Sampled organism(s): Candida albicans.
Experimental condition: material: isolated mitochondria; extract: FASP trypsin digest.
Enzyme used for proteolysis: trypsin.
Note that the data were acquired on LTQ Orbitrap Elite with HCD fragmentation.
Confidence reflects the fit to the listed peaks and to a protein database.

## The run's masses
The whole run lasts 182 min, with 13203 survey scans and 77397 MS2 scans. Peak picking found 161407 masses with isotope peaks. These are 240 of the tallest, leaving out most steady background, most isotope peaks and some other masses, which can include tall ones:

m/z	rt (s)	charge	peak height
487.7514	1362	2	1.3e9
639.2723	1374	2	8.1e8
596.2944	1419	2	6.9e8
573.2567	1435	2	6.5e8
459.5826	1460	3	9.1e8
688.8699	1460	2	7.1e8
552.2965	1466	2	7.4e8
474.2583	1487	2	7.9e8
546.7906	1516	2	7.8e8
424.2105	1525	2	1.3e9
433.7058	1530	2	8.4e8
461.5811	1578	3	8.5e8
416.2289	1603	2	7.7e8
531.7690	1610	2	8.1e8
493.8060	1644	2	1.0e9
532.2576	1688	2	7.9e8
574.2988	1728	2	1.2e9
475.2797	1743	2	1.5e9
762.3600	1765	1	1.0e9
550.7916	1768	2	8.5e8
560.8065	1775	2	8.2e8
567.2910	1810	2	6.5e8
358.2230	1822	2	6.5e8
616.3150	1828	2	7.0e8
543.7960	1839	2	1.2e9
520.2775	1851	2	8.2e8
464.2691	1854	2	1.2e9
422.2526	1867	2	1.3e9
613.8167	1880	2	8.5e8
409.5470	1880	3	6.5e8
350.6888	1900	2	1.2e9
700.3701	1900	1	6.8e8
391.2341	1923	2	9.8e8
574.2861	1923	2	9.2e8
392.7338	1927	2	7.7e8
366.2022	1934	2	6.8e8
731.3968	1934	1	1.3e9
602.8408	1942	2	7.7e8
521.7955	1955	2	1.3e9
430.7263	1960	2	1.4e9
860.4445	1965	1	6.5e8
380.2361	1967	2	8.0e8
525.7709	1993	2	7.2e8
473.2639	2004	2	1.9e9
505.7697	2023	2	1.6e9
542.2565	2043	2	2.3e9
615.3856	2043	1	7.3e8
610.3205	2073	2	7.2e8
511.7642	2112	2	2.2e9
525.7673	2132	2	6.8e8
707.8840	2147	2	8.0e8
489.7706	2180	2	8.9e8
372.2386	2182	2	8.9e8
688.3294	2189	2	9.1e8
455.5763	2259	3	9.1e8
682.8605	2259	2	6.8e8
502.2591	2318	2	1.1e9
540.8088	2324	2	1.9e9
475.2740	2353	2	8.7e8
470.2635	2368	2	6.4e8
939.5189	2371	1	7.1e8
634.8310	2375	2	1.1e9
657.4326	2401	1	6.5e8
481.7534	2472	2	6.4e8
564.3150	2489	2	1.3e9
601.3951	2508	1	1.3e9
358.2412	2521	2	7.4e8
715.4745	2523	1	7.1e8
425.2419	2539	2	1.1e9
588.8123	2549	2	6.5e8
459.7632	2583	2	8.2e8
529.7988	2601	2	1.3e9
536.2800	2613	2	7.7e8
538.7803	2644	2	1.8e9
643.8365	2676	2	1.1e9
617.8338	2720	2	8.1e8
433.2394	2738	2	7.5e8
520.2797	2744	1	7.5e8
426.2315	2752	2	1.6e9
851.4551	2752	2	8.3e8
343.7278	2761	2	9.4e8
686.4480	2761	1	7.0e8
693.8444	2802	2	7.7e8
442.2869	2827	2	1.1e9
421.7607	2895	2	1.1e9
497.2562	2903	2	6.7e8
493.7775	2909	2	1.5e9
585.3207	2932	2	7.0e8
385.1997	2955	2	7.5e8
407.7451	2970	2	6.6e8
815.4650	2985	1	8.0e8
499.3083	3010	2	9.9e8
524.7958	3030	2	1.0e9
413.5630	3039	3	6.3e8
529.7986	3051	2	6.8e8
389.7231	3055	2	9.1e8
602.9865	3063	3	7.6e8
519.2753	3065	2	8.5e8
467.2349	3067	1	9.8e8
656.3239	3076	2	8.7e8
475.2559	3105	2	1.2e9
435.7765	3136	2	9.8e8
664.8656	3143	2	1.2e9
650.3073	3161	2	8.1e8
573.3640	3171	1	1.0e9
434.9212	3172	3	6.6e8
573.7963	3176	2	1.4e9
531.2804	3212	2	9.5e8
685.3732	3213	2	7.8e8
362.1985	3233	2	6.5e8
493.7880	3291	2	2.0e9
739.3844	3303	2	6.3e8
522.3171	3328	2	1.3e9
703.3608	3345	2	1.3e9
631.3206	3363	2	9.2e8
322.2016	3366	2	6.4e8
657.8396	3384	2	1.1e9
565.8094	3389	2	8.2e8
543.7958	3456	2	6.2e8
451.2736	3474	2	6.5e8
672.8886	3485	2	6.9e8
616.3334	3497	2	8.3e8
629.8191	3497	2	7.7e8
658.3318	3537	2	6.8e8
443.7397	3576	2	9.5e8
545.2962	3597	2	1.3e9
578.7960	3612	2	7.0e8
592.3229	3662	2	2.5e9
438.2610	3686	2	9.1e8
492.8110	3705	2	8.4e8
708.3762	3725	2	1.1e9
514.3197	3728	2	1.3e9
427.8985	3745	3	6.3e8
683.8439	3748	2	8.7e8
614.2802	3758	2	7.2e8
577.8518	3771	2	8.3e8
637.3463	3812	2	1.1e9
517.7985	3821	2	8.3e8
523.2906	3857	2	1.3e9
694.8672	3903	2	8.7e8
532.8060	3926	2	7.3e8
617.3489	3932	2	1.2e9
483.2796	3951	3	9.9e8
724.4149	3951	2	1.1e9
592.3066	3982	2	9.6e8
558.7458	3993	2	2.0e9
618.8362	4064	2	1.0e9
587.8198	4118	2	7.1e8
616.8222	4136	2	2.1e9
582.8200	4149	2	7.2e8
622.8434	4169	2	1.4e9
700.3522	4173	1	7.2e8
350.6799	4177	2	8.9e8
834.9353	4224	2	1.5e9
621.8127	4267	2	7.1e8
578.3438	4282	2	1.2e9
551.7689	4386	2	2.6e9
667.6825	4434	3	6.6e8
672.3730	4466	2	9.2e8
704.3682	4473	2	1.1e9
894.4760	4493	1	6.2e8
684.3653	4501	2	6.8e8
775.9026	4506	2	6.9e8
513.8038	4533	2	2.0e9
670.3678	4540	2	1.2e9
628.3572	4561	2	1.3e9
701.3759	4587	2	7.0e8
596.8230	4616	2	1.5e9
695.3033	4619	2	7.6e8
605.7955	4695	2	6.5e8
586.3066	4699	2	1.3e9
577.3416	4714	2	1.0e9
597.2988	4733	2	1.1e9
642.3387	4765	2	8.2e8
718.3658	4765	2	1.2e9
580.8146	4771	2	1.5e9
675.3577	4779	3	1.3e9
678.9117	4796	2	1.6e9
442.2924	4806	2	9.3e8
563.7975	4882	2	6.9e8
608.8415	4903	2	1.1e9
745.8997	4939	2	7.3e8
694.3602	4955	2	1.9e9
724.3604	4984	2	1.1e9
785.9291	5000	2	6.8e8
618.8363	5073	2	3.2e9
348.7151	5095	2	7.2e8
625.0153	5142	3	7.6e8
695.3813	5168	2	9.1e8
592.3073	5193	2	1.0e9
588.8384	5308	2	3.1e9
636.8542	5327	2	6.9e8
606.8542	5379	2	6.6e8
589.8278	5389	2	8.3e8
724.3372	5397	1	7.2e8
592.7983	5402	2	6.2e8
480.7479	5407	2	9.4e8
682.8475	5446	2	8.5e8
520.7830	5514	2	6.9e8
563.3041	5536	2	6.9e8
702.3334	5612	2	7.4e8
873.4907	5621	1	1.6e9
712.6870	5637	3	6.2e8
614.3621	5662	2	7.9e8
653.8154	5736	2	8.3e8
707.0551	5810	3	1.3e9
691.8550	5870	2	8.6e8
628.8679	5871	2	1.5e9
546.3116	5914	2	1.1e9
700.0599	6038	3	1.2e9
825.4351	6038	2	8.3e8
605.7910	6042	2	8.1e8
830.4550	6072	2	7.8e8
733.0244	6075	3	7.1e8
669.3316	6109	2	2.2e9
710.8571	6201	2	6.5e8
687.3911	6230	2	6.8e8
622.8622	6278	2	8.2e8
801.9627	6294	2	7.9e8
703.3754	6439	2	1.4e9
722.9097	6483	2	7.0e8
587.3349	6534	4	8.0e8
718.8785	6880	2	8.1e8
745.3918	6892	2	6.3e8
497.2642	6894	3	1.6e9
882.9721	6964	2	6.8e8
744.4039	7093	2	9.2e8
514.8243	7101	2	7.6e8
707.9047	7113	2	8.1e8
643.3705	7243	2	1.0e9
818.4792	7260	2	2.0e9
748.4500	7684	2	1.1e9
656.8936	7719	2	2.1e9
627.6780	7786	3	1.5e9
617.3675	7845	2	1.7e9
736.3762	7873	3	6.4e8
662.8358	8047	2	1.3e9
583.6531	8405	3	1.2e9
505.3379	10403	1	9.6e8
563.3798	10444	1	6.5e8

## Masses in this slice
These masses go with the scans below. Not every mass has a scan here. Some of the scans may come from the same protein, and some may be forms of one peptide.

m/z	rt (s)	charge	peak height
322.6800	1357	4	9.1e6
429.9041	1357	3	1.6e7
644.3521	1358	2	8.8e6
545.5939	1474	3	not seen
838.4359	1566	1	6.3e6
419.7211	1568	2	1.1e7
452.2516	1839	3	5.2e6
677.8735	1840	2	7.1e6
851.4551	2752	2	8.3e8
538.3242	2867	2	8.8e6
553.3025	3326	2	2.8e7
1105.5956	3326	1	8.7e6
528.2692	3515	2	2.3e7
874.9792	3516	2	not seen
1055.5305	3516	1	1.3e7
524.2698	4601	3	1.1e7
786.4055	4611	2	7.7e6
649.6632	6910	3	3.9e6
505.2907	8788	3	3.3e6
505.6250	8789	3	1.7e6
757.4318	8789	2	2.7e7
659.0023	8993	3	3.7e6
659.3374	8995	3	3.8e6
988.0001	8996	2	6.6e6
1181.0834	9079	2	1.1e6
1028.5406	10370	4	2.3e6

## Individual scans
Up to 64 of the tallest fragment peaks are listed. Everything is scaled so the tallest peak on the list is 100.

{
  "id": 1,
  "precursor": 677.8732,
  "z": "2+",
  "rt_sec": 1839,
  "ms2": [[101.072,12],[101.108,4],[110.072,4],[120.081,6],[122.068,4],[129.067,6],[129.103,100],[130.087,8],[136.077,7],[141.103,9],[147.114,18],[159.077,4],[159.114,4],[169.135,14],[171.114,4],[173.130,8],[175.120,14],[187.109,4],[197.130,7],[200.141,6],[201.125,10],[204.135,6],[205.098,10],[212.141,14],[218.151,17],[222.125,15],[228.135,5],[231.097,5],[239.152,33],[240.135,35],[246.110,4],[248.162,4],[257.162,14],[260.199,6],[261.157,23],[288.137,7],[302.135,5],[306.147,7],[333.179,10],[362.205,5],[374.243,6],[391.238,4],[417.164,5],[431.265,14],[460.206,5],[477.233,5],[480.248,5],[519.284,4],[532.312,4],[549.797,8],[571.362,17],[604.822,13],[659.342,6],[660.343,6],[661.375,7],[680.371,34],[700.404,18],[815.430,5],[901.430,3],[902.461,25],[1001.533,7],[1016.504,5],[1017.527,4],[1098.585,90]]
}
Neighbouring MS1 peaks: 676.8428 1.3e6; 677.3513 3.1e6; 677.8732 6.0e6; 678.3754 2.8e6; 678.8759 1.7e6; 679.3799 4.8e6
Match: KQPVSDEPVTVR
Chance of being right: 99%
Could also be: none close
Source protein: 26S proteasome regulatory subunit RPN2 (RPN2, Q5A3L0)
Annotation: 175.120 [y1] | 571.362 [y5] | 700.404 [y6] | 815.430 [y7] | 902.461 [y8] | 1001.533 [y9] | 1098.585 [y10] | 549.797 [y10++] | 257.162 [b2] | 604.822 [y11-H2O++] | 239.152 [b2-H2O] | 240.135 [b2-NH3] | 101.108 [a1] | 302.135 [internal VSD] | 101.072 [imm. Q]

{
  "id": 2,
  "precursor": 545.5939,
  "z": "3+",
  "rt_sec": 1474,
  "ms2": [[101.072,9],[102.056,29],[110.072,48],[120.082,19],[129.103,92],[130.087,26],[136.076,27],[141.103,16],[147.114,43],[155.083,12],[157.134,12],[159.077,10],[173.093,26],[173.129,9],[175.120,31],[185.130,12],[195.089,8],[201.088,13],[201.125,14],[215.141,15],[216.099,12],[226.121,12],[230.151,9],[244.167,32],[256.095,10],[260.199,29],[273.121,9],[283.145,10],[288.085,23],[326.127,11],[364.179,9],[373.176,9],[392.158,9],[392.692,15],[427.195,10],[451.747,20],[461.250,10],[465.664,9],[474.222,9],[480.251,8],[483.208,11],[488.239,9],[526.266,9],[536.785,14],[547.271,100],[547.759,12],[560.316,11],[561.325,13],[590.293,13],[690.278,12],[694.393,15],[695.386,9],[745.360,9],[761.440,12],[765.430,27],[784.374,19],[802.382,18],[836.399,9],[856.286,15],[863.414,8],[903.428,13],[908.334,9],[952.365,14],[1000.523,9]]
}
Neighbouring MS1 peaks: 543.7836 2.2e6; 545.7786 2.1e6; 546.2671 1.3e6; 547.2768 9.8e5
Match: AEDKMDVDEETKPK
Chance of being right: 65%
Could also be: none close
Source protein: 26S proteasome regulatory subunit RPN2 (RPN2, Q5A3L0), if the peptide is right
Annotation: 147.114 [y1] | 244.167 [y2] | 201.088 [b2] | 690.278 [b6] | 129.103 [y1-H2O] | 130.087 [y1-NH3] | 173.093 [a2] | 102.056 [imm. E]

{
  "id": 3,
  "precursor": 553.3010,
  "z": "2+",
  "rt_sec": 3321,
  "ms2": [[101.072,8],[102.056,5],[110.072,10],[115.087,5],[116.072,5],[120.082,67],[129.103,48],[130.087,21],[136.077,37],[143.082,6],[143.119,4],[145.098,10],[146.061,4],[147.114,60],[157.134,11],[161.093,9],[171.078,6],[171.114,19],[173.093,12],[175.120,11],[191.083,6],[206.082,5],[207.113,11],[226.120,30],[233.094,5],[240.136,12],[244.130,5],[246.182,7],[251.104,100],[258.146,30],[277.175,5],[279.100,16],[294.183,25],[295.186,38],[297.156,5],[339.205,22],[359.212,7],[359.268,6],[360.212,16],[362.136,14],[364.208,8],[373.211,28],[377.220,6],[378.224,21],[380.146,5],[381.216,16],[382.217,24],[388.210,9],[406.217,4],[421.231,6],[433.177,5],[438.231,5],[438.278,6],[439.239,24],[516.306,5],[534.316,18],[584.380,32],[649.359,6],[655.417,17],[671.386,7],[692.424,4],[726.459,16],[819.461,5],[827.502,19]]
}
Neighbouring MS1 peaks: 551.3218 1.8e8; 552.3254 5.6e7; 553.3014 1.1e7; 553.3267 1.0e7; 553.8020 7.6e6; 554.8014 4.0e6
Match: DYTAAPQIVK
Chance of being right: 99%
Could also be: none close
Source protein: 26S proteasome regulatory subunit RPN2 (RPN2, Q5A3L0)
Annotation: 147.114 [y1] | 246.182 [y2] | 359.268 [y3] | 584.380 [y5] | 655.417 [y6] | 726.459 [y7] | 827.502 [y8] | 279.100 [b2] | 380.146 [b3] | 129.103 [y1-H2O] | 130.087 [y1-NH3] | 362.136 [b3-H2O] | 433.177 [b4-H2O] | 251.104 [a2] | 226.120 [internal TAA-H2O] | 240.136 [internal AAP] | 244.130 [internal TAA] | 297.156 [internal APQ] | 339.205 [internal PQI] | 101.072 [imm. Q] | 136.077 [imm. Y]

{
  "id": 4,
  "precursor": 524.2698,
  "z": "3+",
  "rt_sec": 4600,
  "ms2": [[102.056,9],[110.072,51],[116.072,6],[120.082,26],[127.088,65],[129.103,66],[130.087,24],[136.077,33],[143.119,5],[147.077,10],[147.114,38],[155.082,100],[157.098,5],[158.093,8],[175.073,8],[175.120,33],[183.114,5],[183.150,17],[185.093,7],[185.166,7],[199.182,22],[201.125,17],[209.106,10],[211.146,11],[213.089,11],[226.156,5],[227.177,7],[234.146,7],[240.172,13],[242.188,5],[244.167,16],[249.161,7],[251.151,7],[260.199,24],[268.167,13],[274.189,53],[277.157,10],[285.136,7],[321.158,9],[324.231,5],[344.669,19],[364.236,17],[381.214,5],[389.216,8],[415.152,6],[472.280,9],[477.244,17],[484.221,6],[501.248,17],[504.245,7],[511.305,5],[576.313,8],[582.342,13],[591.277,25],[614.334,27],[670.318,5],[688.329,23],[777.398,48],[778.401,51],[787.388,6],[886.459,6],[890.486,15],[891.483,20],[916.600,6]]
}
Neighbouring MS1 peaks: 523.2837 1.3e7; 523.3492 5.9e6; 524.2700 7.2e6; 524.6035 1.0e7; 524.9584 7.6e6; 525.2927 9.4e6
Match: LLHFAVSDPSDDVR
Chance of being right: 99%
Could also be: none close
Source protein: 26S proteasome regulatory subunit RPN2 (RPN2, Q5A3L0)
Annotation: 175.120 [y1] | 274.189 [y2] | 389.216 [y3] | 504.245 [y4] | 591.277 [y5] | 688.329 [y6] | 344.669 [y6++] | 227.177 [b2] | 364.236 [b3] | 511.305 [b4] | 582.342 [b5] | 158.093 [y1-NH3] | 670.318 [y6-H2O] | 199.182 [a2] | 110.072 [imm. H] | 120.082 [imm. F]

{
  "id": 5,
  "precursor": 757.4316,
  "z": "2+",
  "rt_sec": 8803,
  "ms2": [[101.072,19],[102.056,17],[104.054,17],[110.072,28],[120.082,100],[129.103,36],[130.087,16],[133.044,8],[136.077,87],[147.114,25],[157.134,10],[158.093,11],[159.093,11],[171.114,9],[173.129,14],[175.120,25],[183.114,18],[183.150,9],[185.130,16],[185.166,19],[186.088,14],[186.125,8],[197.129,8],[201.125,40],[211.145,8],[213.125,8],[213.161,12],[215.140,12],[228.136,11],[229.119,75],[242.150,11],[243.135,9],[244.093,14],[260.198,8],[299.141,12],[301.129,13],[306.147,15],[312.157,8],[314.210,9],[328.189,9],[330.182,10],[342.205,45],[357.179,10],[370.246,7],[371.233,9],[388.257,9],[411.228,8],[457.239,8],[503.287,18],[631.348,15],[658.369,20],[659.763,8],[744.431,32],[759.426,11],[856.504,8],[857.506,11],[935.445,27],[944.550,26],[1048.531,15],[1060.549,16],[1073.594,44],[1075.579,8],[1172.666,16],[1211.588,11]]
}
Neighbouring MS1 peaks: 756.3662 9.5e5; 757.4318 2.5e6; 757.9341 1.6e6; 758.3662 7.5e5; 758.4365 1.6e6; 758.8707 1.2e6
Match: LDLVESILQDQIK
Chance of being right: 99%
Could also be: none close
Source protein: 26S proteasome regulatory subunit RPN2 (RPN2, Q5A3L0)
Annotation: 147.114 [y1] | 260.198 [y2] | 388.257 [y3] | 503.287 [y4] | 631.348 [y5] | 744.431 [y6] | 857.506 [y7] | 944.550 [y8] | 1073.594 [y9] | 1172.666 [y10] | 229.119 [b2] | 342.205 [b3] | 129.103 [y1-H2O] | 130.087 [y1-NH3] | 370.246 [y3-H2O] | 371.233 [y3-NH3] | 201.125 [a2] | 314.210 [a3] | 328.189 [internal DLV] | 357.179 [internal LQD] | 101.072 [imm. Q] | 102.056 [imm. E]

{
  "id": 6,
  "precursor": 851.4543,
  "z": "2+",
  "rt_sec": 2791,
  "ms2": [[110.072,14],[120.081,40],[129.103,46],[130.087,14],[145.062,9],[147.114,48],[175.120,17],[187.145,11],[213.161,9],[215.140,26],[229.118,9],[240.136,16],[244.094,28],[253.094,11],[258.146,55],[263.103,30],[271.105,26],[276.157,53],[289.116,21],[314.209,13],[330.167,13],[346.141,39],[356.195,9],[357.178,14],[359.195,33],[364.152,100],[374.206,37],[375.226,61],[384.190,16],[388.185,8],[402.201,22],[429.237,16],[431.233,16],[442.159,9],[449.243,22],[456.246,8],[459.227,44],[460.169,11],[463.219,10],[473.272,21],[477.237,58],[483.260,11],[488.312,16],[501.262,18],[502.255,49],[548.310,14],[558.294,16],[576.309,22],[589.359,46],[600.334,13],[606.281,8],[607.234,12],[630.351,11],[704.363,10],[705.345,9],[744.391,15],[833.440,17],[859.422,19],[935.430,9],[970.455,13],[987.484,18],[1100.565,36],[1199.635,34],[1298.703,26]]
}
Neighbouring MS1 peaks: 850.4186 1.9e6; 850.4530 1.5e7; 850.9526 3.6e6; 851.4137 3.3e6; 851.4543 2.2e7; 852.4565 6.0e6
Match: GSSGIVVLQDNKPEEK with an M+2 precursor
Chance of being right: 99%
Could also be: none close
Source protein: 26S proteasome regulatory subunit RPN2 (RPN2, Q5A3L0)
Annotation: 147.114 [y1] | 276.157 [y2] | 502.255 [y4] | 630.351 [y5] | 744.391 [y6] | 859.422 [y7] | 987.484 [y8] | 1100.565 [y9] | 1199.635 [y10] | 1298.703 [y11] | 145.062 [b2] | 289.116 [b4] | 402.201 [b5] | 600.334 [b7] | 129.103 [y1-H2O] | 130.087 [y1-NH3] | 258.146 [y2-H2O] | 970.455 [y8-NH3] | 271.105 [b4-H2O] | 384.190 [b5-H2O] | 483.260 [b6-H2O] | 704.363 [b14-NH3++] | 374.206 [a5] | 357.178 [internal LQD] | 456.246 [internal VLQD]

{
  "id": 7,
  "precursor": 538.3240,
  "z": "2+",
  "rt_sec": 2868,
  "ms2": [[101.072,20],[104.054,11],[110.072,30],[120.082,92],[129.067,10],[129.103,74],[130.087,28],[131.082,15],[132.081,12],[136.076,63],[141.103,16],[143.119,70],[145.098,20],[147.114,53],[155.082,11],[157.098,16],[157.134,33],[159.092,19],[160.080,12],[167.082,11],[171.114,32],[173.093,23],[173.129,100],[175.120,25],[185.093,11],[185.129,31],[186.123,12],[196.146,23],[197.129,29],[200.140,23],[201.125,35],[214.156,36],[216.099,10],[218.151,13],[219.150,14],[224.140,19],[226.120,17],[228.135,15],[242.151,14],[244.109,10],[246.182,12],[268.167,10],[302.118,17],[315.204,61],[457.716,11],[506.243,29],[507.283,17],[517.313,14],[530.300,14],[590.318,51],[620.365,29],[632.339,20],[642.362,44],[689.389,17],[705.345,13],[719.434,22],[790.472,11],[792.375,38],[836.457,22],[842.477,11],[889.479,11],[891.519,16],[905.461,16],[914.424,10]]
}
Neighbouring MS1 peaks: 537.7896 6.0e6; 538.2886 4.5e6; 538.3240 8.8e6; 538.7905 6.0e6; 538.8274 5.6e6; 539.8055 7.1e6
Match: LATAVLSTTAK
Chance of being right: 99%
Could also be: none close
Source protein: 26S proteasome regulatory subunit RPN2 (RPN2, Q5A3L0)
Annotation: 147.114 [y1] | 218.151 [y2] | 507.283 [y5] | 620.365 [y6] | 719.434 [y7] | 790.472 [y8] | 891.519 [y9] | 185.129 [b2] | 129.103 [y1-H2O] | 130.087 [y1-NH3] | 200.140 [y2-H2O] | 201.125 [y2-NH3] | 268.167 [b3-H2O] | 157.134 [a2]

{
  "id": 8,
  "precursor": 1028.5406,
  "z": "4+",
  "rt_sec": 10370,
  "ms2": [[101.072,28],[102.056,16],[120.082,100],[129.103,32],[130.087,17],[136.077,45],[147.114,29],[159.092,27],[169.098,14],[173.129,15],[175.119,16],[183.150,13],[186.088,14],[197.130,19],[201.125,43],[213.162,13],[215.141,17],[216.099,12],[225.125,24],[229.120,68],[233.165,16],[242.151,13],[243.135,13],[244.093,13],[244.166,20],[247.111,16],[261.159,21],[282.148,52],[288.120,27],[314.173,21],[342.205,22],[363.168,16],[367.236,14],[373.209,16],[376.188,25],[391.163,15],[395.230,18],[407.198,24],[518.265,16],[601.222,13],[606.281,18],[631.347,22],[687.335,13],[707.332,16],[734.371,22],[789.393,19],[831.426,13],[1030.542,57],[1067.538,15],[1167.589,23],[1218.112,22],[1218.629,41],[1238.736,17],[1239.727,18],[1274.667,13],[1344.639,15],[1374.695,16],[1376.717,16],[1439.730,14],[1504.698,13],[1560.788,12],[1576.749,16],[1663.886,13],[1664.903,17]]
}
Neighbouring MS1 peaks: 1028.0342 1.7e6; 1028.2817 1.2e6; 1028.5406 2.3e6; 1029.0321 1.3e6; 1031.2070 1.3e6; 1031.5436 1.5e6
Match: LFQELINQNEDLIAYQAAFDLVNAASQELLDLVMEK with an M+2 precursor
Chance of being right: 45%
Could also be: LFQELINQNEDLIAYQAAFDLVNAASQ[+0.9840]ELLDLVMEK with an M+1 precursor 10%
The 1 Da shift has two readings: isotope or deamidation.
Source protein: 26S proteasome regulatory subunit RPN2 (RPN2, Q5A3L0), if the peptide is right
Annotation under the best match: 147.114 [y1] | 407.198 [y3] | 734.371 [y6] | 1560.788 [y14] | 261.159 [b2] | 518.265 [b4] | 631.347 [b5] | 1344.639 [b11] | 129.103 [y1-H2O] | 130.087 [y1-NH3] | 1374.695 [y25-NH3++] | 1439.730 [b12-H2O] | 233.165 [a2] | 342.205 [internal DLI] | 363.168 [internal AYQ] | 376.188 [internal FDL] | 101.072 [imm. Q] | 102.056 [imm. E] | 120.082 [imm. F] | 136.077 [imm. Y]

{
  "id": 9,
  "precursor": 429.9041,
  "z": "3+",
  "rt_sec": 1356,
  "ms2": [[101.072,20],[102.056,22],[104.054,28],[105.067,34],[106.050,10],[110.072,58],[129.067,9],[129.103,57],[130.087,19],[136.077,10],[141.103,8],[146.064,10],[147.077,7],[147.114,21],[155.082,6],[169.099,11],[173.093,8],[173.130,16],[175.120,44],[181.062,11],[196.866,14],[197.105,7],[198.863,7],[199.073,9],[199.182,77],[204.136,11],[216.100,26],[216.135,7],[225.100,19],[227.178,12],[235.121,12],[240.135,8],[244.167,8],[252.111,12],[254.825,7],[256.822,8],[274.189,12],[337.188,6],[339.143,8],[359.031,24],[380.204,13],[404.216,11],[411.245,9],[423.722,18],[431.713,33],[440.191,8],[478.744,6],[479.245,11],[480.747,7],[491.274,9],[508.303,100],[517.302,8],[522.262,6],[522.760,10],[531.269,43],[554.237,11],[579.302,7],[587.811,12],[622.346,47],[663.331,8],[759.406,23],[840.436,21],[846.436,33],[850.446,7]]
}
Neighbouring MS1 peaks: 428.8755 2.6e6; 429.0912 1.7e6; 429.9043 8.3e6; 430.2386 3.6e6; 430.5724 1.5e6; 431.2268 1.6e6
Match: LLSQSHNPHVR
Chance of being right: 99%
Could also be: none close
Source protein: 26S proteasome regulatory subunit RPN2 (RPN2, Q5A3L0)
Annotation: 175.120 [y1] | 274.189 [y2] | 411.245 [y3] | 508.303 [y4] | 622.346 [y5] | 759.406 [y6] | 380.204 [y6++] | 846.436 [y7] | 423.722 [y7++] | 531.269 [y9++] | 587.811 [y10++] | 227.178 [b2] | 491.274 [y4-NH3] | 478.744 [y8-H2O++] | 522.262 [y9-H2O++] | 522.760 [y9-NH3++] | 579.302 [y10-NH3++] | 199.182 [a2] | 197.105 [internal SH-CO] | 216.100 [internal SQ] | 225.100 [internal SH] | 235.121 [internal PH] | 252.111 [internal HN] | 339.143 [internal SHN] | 440.191 [internal SQSH] | 101.072 [imm. Q] | 110.072 [imm. H]

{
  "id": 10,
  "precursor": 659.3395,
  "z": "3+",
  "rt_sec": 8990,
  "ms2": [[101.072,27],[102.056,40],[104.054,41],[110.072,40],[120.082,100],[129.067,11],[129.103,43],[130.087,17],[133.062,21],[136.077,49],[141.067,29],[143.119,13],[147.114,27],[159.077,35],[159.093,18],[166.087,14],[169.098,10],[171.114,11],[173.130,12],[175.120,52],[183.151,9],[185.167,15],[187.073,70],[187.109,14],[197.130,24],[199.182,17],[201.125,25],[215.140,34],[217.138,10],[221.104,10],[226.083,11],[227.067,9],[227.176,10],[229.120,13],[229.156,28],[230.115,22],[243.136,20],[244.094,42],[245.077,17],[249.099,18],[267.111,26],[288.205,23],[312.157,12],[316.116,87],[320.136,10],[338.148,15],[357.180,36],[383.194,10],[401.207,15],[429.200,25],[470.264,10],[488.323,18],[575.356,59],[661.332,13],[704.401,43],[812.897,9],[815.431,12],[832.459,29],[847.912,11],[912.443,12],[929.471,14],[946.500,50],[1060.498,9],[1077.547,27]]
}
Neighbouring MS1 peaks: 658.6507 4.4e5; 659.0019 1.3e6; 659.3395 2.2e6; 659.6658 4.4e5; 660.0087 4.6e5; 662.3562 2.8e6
Match: ADEIIDQLMNQESSILR with an M+1 precursor
Chance of being right: 99%
Could also be: none close
Source protein: 26S proteasome regulatory subunit RPN2 (RPN2, Q5A3L0)
Annotation: 175.120 [y1] | 288.205 [y2] | 488.323 [y4] | 575.356 [y5] | 704.401 [y6] | 832.459 [y7] | 946.500 [y8] | 1077.547 [y9] | 187.073 [b2] | 316.116 [b3] | 429.200 [b4] | 815.431 [y7-NH3] | 929.471 [y8-NH3] | 159.077 [a2] | 401.207 [a4] | 357.180 [internal IDQ] | 470.264 [internal IIDQ] | 101.072 [imm. Q] | 102.056 [imm. E] | 104.054 [imm. M]

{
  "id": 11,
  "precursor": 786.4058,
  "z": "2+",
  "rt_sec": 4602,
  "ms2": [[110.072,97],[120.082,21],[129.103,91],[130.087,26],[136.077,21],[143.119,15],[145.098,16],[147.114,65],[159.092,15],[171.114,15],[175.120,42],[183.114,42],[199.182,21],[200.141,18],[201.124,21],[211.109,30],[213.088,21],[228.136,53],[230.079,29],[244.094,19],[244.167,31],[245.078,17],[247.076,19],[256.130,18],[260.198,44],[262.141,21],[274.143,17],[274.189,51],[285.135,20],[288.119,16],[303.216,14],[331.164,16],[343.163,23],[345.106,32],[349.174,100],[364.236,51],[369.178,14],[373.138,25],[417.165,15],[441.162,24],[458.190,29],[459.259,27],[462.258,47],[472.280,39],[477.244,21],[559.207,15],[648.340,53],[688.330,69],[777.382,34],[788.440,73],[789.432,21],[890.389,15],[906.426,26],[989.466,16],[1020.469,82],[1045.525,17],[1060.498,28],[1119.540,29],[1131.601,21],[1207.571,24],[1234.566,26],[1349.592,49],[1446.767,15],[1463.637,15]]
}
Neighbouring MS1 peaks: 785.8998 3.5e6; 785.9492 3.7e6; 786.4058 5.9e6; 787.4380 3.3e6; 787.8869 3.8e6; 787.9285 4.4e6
Match: LLHFAVSDPSDDVR with an M+1 precursor
Chance of being right: 99%
Could also be: none close
Source protein: 26S proteasome regulatory subunit RPN2 (RPN2, Q5A3L0)
Annotation: 175.120 [y1] | 274.189 [y2] | 688.330 [y6] | 890.389 [y8] | 989.466 [y9] | 1060.498 [y10] | 1207.571 [y11] | 364.236 [b3] | 199.182 [a2] | 777.382 [p-NH3++] | 417.165 [internal SDDV] | 110.072 [imm. H] | 120.082 [imm. F]

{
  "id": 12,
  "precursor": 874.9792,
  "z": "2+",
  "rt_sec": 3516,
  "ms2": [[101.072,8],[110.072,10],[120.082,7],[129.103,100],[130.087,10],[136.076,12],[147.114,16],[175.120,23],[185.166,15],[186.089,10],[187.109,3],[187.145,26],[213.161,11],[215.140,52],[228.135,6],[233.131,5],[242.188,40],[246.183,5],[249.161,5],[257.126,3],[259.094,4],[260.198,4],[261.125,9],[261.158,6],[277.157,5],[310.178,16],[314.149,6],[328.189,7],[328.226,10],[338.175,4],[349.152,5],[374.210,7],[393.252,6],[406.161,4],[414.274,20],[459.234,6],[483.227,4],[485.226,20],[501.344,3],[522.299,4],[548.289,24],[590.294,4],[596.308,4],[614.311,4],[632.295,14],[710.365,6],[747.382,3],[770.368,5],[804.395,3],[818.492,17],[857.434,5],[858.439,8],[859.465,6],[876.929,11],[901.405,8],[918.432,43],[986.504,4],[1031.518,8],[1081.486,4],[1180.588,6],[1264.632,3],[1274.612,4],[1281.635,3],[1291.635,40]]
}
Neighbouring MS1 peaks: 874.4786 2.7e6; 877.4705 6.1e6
Match: TILKPYLPGSSGSANNK with an M+2 precursor
Chance of being right: 99%
Could also be: none close
Source protein: 26S proteasome regulatory subunit RPN2 (RPN2, Q5A3L0)
Annotation: 147.114 [y1] | 261.158 [y2] | 590.294 [y6] | 918.432 [y10] | 1031.518 [y11] | 1291.635 [y13] | 710.365 [y14++] | 215.140 [b2] | 328.226 [b3] | 129.103 [y1-H2O] | 130.087 [y1-NH3] | 901.405 [y10-NH3] | 1274.612 [y13-NH3] | 187.145 [a2] | 374.210 [internal PYL] | 136.076 [imm. Y]

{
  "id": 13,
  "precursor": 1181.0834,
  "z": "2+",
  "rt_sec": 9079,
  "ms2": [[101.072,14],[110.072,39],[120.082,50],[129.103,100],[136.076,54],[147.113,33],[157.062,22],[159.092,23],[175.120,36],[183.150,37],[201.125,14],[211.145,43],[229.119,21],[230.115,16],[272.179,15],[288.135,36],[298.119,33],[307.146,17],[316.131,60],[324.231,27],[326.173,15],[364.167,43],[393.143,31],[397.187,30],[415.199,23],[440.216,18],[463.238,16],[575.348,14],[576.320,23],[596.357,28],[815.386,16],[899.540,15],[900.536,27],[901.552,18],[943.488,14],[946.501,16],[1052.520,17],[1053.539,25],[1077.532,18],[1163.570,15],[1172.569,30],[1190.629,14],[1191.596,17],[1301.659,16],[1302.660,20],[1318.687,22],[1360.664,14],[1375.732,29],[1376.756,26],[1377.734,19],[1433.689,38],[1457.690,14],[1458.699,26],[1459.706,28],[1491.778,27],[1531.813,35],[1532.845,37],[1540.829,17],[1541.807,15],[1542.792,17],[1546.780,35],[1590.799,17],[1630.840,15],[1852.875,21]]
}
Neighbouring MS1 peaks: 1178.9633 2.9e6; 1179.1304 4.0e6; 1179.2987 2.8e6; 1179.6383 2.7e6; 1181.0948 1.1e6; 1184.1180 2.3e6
Match: EEKADEIIDQLMNQESSILR
Chance of being right: 90%
Could also be: none close
Source protein: 26S proteasome regulatory subunit RPN2 (RPN2, Q5A3L0)
Annotation: 175.120 [y1] | 575.348 [y5] | 946.501 [y8] | 1077.532 [y9] | 1190.629 [y10] | 1318.687 [y11] | 1433.689 [y12] | 1546.780 [y13] | 815.386 [b7] | 1301.659 [y11-NH3] | 943.488 [y16-H2O++] | 440.216 [b4-H2O] | 1172.569 [p-NH3++] | 101.072 [imm. Q] | 1302.660 [y11-NH3 isotope]

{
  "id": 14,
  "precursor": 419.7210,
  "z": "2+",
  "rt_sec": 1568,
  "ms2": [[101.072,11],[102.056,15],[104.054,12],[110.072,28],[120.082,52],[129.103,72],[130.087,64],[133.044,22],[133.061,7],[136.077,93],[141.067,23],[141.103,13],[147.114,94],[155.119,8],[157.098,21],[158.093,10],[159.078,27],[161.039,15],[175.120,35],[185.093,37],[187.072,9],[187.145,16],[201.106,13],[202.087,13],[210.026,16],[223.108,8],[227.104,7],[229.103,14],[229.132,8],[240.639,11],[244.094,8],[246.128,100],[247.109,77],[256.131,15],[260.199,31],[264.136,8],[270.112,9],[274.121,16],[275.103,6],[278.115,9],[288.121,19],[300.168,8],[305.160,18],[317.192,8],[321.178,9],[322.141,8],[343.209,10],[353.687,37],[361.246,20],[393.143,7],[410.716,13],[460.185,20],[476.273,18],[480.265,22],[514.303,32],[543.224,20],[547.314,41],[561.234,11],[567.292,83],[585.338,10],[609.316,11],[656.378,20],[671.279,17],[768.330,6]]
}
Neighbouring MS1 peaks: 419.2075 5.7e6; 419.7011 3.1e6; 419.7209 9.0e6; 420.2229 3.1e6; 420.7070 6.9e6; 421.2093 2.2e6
Match: QYADTIK
Chance of being right: 99%
Could also be: none close
Source protein: 26S proteasome regulatory subunit RPN2 (RPN2, Q5A3L0)
Annotation: 147.114 [y1] | 260.199 [y2] | 361.246 [y3] | 476.273 [y4] | 547.314 [y5] | 129.103 [y1-H2O] | 130.087 [y1-NH3] | 274.121 [b2-H2O] | 275.103 [b2-NH3] | 460.185 [b4-H2O] | 561.234 [b5-H2O] | 101.072 [a1] | 264.136 [a2] | 410.716 [p-H2O++] | 270.112 [internal ADT-H2O] | 288.121 [internal ADT] | 136.077 [imm. Y]

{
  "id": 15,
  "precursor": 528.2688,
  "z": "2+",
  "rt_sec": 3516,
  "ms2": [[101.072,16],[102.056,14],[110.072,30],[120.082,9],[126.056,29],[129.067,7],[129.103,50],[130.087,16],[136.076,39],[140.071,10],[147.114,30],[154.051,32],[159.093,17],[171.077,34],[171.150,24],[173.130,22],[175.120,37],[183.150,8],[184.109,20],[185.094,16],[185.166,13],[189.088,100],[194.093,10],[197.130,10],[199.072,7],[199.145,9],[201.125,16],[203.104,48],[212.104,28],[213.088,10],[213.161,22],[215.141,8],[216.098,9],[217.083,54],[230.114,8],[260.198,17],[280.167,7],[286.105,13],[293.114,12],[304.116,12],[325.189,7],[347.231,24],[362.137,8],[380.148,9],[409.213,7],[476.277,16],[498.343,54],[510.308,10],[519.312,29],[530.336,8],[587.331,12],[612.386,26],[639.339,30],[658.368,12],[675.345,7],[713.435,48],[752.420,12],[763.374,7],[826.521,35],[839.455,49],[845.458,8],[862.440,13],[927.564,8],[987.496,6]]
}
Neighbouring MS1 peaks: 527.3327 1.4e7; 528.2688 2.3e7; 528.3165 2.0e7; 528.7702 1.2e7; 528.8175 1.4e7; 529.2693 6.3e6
Match: SESLYESLK
Chance of being right: 99%
Could also be: none close
Source protein: 26S proteasome regulatory subunit RPN2 (RPN2, Q5A3L0)
Annotation: 147.114 [y1] | 260.198 [y2] | 347.231 [y3] | 476.277 [y4] | 639.339 [y5] | 752.420 [y6] | 839.455 [y7] | 217.083 [b2] | 304.116 [b3] | 129.103 [y1-H2O] | 130.087 [y1-NH3] | 199.072 [b2-H2O] | 286.105 [b3-H2O] | 189.088 [a2] | 362.137 [internal YES-H2O] | 380.148 [internal YES] | 102.056 [imm. E] | 136.076 [imm. Y]

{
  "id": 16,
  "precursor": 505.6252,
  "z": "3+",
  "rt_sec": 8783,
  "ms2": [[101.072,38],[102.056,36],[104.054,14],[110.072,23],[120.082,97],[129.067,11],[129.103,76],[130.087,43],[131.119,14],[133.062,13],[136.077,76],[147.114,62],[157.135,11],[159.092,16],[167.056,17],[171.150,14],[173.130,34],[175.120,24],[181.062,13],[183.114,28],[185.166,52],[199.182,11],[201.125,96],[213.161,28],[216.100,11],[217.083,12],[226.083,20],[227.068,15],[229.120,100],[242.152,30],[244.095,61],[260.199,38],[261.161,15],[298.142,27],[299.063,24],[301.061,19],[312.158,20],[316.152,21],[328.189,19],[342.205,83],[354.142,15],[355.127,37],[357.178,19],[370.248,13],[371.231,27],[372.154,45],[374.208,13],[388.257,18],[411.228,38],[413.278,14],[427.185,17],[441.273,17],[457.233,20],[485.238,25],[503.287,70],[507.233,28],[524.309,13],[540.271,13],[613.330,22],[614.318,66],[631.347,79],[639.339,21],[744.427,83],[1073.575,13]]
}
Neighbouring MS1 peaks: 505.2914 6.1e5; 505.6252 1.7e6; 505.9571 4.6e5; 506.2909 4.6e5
Match: LDLVESILQDQIK with an M+1 precursor
Chance of being right: 99%
Could also be: none close
Source protein: 26S proteasome regulatory subunit RPN2 (RPN2, Q5A3L0)
Annotation: 147.114 [y1] | 260.199 [y2] | 388.257 [y3] | 503.287 [y4] | 631.347 [y5] | 744.427 [y6] | 229.120 [b2] | 342.205 [b3] | 441.273 [b4] | 129.103 [y1-H2O] | 130.087 [y1-NH3] | 370.248 [y3-H2O] | 371.231 [y3-NH3] | 613.330 [y5-H2O] | 614.318 [y5-NH3] | 639.339 [b6-H2O] | 201.125 [a2] | 413.278 [a4] | 185.166 [internal LV-CO] | 213.161 [internal LV] | 216.100 [internal QD-CO] | 217.083 [internal ES] | 242.152 [internal LQ] | 244.095 [internal QD] | 298.142 [internal VES-H2O] | 316.152 [internal VES] | 328.189 [internal DLV] | 357.178 [internal LQD] | 372.154 [internal QDQ] | 457.233 [internal DLVE] | 485.238 [internal LQDQ] | 101.072 [imm. Q] | 102.056 [imm. E]

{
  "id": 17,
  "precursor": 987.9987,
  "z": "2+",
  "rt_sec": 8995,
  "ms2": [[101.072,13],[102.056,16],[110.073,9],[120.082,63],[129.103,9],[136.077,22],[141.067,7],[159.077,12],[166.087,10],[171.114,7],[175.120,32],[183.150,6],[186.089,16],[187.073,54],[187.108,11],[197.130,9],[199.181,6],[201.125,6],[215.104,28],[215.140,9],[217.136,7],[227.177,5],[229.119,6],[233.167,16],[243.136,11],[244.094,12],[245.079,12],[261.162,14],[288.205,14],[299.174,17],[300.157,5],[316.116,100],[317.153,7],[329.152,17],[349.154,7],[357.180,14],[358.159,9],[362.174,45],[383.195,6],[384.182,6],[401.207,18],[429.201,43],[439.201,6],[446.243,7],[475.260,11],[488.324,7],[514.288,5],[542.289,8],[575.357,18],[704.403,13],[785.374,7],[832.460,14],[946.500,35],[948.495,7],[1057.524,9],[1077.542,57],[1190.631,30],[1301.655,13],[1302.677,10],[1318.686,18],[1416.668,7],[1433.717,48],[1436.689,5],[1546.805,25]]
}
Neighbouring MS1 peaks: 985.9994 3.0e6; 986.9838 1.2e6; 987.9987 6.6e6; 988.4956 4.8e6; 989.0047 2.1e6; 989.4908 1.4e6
Against scan 13, the neutral mass is about 386.17 Da lighter. The peaks in common include that scan's y1, y5, y8, y9, y10, y11, y12 and y13.
Match: ADEIIDQLMNQESSILR
Chance of being right: 99%
Could also be: none close
Source protein: 26S proteasome regulatory subunit RPN2 (RPN2, Q5A3L0)
Annotation: 175.120 [y1] | 288.205 [y2] | 488.324 [y4] | 575.357 [y5] | 704.403 [y6] | 832.460 [y7] | 946.500 [y8] | 1077.542 [y9] | 1190.631 [y10] | 1318.686 [y11] | 1433.717 [y12] | 1546.805 [y13] | 187.073 [b2] | 316.116 [b3] | 429.201 [b4] | 542.289 [b5] | 785.374 [b7] | 1301.655 [y11-NH3] | 159.077 [a2] | 401.207 [a4] | 514.288 [a5] | 199.181 [internal II-CO] | 201.125 [internal SI] | 215.140 [internal EI-CO] | 227.177 [internal II] | 229.119 [internal ID] | 243.136 [internal EI] | 244.094 [internal DQ] | 245.079 [internal DE] | 357.180 [internal IDQ] | 101.072 [imm. Q] | 102.056 [imm. E]

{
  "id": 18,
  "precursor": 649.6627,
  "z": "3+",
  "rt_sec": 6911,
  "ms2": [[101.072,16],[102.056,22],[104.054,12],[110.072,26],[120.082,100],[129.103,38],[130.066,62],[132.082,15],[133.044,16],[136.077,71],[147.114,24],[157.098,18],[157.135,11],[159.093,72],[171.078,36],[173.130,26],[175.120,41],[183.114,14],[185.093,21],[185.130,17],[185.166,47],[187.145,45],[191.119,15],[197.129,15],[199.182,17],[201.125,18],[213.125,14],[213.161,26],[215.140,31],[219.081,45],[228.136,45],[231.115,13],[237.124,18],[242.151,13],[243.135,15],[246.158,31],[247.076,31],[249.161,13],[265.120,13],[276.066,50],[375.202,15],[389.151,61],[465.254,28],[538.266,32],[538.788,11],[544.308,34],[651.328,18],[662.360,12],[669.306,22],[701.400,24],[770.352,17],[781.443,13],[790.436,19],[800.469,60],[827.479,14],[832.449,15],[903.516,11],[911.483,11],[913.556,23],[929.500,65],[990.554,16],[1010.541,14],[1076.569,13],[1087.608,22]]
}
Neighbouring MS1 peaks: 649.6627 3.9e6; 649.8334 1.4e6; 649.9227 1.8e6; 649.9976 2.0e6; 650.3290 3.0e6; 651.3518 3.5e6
Match: DMLTYALETQHENIIR
Chance of being right: 90%
Could also be: none close
Source protein: 26S proteasome regulatory subunit RPN2 (RPN2, Q5A3L0)
Annotation: 175.120 [y1] | 781.443 [y6] | 1010.541 [y8] | 662.360 [y11++] | 247.076 [b2] | 219.081 [a2] | 101.072 [imm. Q] | 102.056 [imm. E] | 104.054 [imm. M] | 110.072 [imm. H] | 136.077 [imm. Y]

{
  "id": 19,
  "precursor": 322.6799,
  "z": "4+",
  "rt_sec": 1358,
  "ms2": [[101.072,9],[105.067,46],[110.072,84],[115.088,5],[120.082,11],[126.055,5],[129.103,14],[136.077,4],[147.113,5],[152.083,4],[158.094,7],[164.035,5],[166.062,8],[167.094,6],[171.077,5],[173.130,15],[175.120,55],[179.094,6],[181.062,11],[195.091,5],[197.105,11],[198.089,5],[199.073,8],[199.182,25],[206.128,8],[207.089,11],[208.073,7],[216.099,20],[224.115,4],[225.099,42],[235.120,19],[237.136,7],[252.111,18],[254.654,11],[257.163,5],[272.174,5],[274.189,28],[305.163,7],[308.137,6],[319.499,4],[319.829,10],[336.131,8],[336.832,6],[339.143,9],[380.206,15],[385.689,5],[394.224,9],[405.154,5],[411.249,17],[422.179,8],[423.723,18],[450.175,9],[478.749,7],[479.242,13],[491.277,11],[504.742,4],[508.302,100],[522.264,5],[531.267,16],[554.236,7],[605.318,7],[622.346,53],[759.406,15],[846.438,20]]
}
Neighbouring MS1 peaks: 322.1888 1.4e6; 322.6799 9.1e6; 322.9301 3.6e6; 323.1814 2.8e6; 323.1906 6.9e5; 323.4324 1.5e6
Same neutral mass as scan 9, at another charge and at about the same time. The peaks in common include that scan's y3, y4, y5, y6, y6++, y7, y7++ and y9++.
Match: LLSQSHNPHVR
Chance of being right: 99%
Could also be: none close
Source protein: 26S proteasome regulatory subunit RPN2 (RPN2, Q5A3L0)
Annotation: 175.120 [y1] | 274.189 [y2] | 411.249 [y3] | 206.128 [y3++] | 508.302 [y4] | 254.654 [y4++] | 622.346 [y5] | 759.406 [y6] | 380.206 [y6++] | 846.438 [y7] | 423.723 [y7++] | 531.267 [y9++] | 158.094 [y1-NH3] | 257.163 [y2-NH3] | 394.224 [y3-NH3] | 491.277 [y4-NH3] | 605.318 [y5-NH3] | 478.749 [y8-H2O++] | 479.242 [y8-NH3++] | 522.264 [y9-H2O++] | 199.182 [a2] | 197.105 [internal SH-CO] | 198.089 [internal SQ-H2O] | 207.089 [internal SH-H2O] | 216.099 [internal SQ] | 224.115 [internal HN-CO] | 225.099 [internal SH] | 235.120 [internal PH] | 237.136 [internal HV] | 252.111 [internal HN] | 339.143 [internal SHN] | 101.072 [imm. Q] | 110.072 [imm. H]

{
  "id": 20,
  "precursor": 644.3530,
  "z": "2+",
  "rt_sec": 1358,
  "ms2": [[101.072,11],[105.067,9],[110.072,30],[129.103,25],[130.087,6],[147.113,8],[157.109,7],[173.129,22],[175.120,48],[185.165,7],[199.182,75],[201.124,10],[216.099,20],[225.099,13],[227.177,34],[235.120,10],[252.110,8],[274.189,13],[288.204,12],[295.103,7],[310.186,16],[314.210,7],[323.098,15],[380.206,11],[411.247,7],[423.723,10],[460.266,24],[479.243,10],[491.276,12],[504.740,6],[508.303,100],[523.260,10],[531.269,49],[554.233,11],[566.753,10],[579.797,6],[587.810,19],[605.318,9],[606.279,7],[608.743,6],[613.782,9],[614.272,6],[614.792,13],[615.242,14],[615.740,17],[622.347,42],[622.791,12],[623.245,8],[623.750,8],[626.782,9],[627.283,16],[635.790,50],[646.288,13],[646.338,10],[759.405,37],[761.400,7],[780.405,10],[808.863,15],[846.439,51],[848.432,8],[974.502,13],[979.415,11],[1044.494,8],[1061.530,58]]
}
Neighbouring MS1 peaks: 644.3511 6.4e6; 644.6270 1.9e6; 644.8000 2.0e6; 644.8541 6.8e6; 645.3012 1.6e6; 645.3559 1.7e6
The same neutral mass as scan 19, at another charge and at about the same time. Shared peaks include scan 19's y3, y4, y5, y6, y6++, y7, y7++ and y9++.
Match: LLSQSHNPHVR
Chance of being right: 99%
Could also be: none close
Source protein: 26S proteasome regulatory subunit RPN2 (RPN2, Q5A3L0)
Annotation: 175.120 [y1] | 274.189 [y2] | 411.247 [y3] | 508.303 [y4] | 622.347 [y5] | 759.405 [y6] | 380.206 [y6++] | 846.439 [y7] | 423.723 [y7++] | 974.502 [y8] | 1061.530 [y9] | 531.269 [y9++] | 587.810 [y10++] | 227.177 [b2] | 314.210 [b3] | 780.405 [b7] | 157.109 [y1-H2O] | 491.276 [y4-NH3] | 605.318 [y5-NH3] | 479.243 [y8-NH3++] | 1044.494 [y9-NH3] | 199.182 [a2] | 173.129 [internal LS-CO] | 201.124 [internal LS] | 216.099 [internal SQ] | 225.099 [internal SH] | 235.120 [internal PH] | 252.110 [internal HN] | 101.072 [imm. Q] | 110.072 [imm. H]

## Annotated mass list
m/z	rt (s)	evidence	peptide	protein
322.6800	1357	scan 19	LLSQSHNPHVR	RPN2
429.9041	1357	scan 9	LLSQSHNPHVR	RPN2
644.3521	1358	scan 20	LLSQSHNPHVR	RPN2
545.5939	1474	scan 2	AEDKMDVDEETKPK (uncertain)	RPN2, if the peptide is right
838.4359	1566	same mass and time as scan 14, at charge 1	QYADTIK	RPN2
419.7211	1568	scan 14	QYADTIK	RPN2
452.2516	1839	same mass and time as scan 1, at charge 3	KQPVSDEPVTVR	RPN2
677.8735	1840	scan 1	KQPVSDEPVTVR	RPN2
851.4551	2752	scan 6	GSSGIVVLQDNKPEEK with an M+2 precursor	RPN2
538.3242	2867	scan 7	LATAVLSTTAK	RPN2
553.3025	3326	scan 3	DYTAAPQIVK	RPN2
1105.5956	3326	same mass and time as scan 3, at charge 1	DYTAAPQIVK	RPN2
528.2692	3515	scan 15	SESLYESLK	RPN2
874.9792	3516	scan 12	TILKPYLPGSSGSANNK with an M+2 precursor	RPN2
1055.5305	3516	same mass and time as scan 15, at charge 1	SESLYESLK	RPN2
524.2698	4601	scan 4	LLHFAVSDPSDDVR	RPN2
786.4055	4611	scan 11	LLHFAVSDPSDDVR with an M+1 precursor	RPN2
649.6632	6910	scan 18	DMLTYALETQHENIIR	RPN2
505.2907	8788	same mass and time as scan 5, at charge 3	LDLVESILQDQIK	RPN2
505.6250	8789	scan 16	LDLVESILQDQIK with an M+1 precursor	RPN2
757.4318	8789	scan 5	LDLVESILQDQIK	RPN2
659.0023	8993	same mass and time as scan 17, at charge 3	ADEIIDQLMNQESSILR	RPN2
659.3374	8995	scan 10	ADEIIDQLMNQESSILR with an M+1 precursor	RPN2
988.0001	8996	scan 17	ADEIIDQLMNQESSILR	RPN2
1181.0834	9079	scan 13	EEKADEIIDQLMNQESSILR	RPN2
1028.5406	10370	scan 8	LFQELINQNEDLIAYQAAFDLVNAASQELLDLVMEK with an M+2 precursor (only a guess)	RPN2, if the peptide is right

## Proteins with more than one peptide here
- Scans 1, 3, 4, 5, 6, 7, 9, 10, 11, 12, 13, 14, 15, 16, 17, 18, 19 and 20: 13 peptides of 26S proteasome regulatory subunit RPN2 (RPN2, Q5A3L0). These scans cover residues 158-170, 384-400, 458-466, 499-514, 528-547, 570-583, 597-617, 680-686, 798-808, 856-867 and 905-920 of its 952 residues. Scans 2 and 8 may belong here too.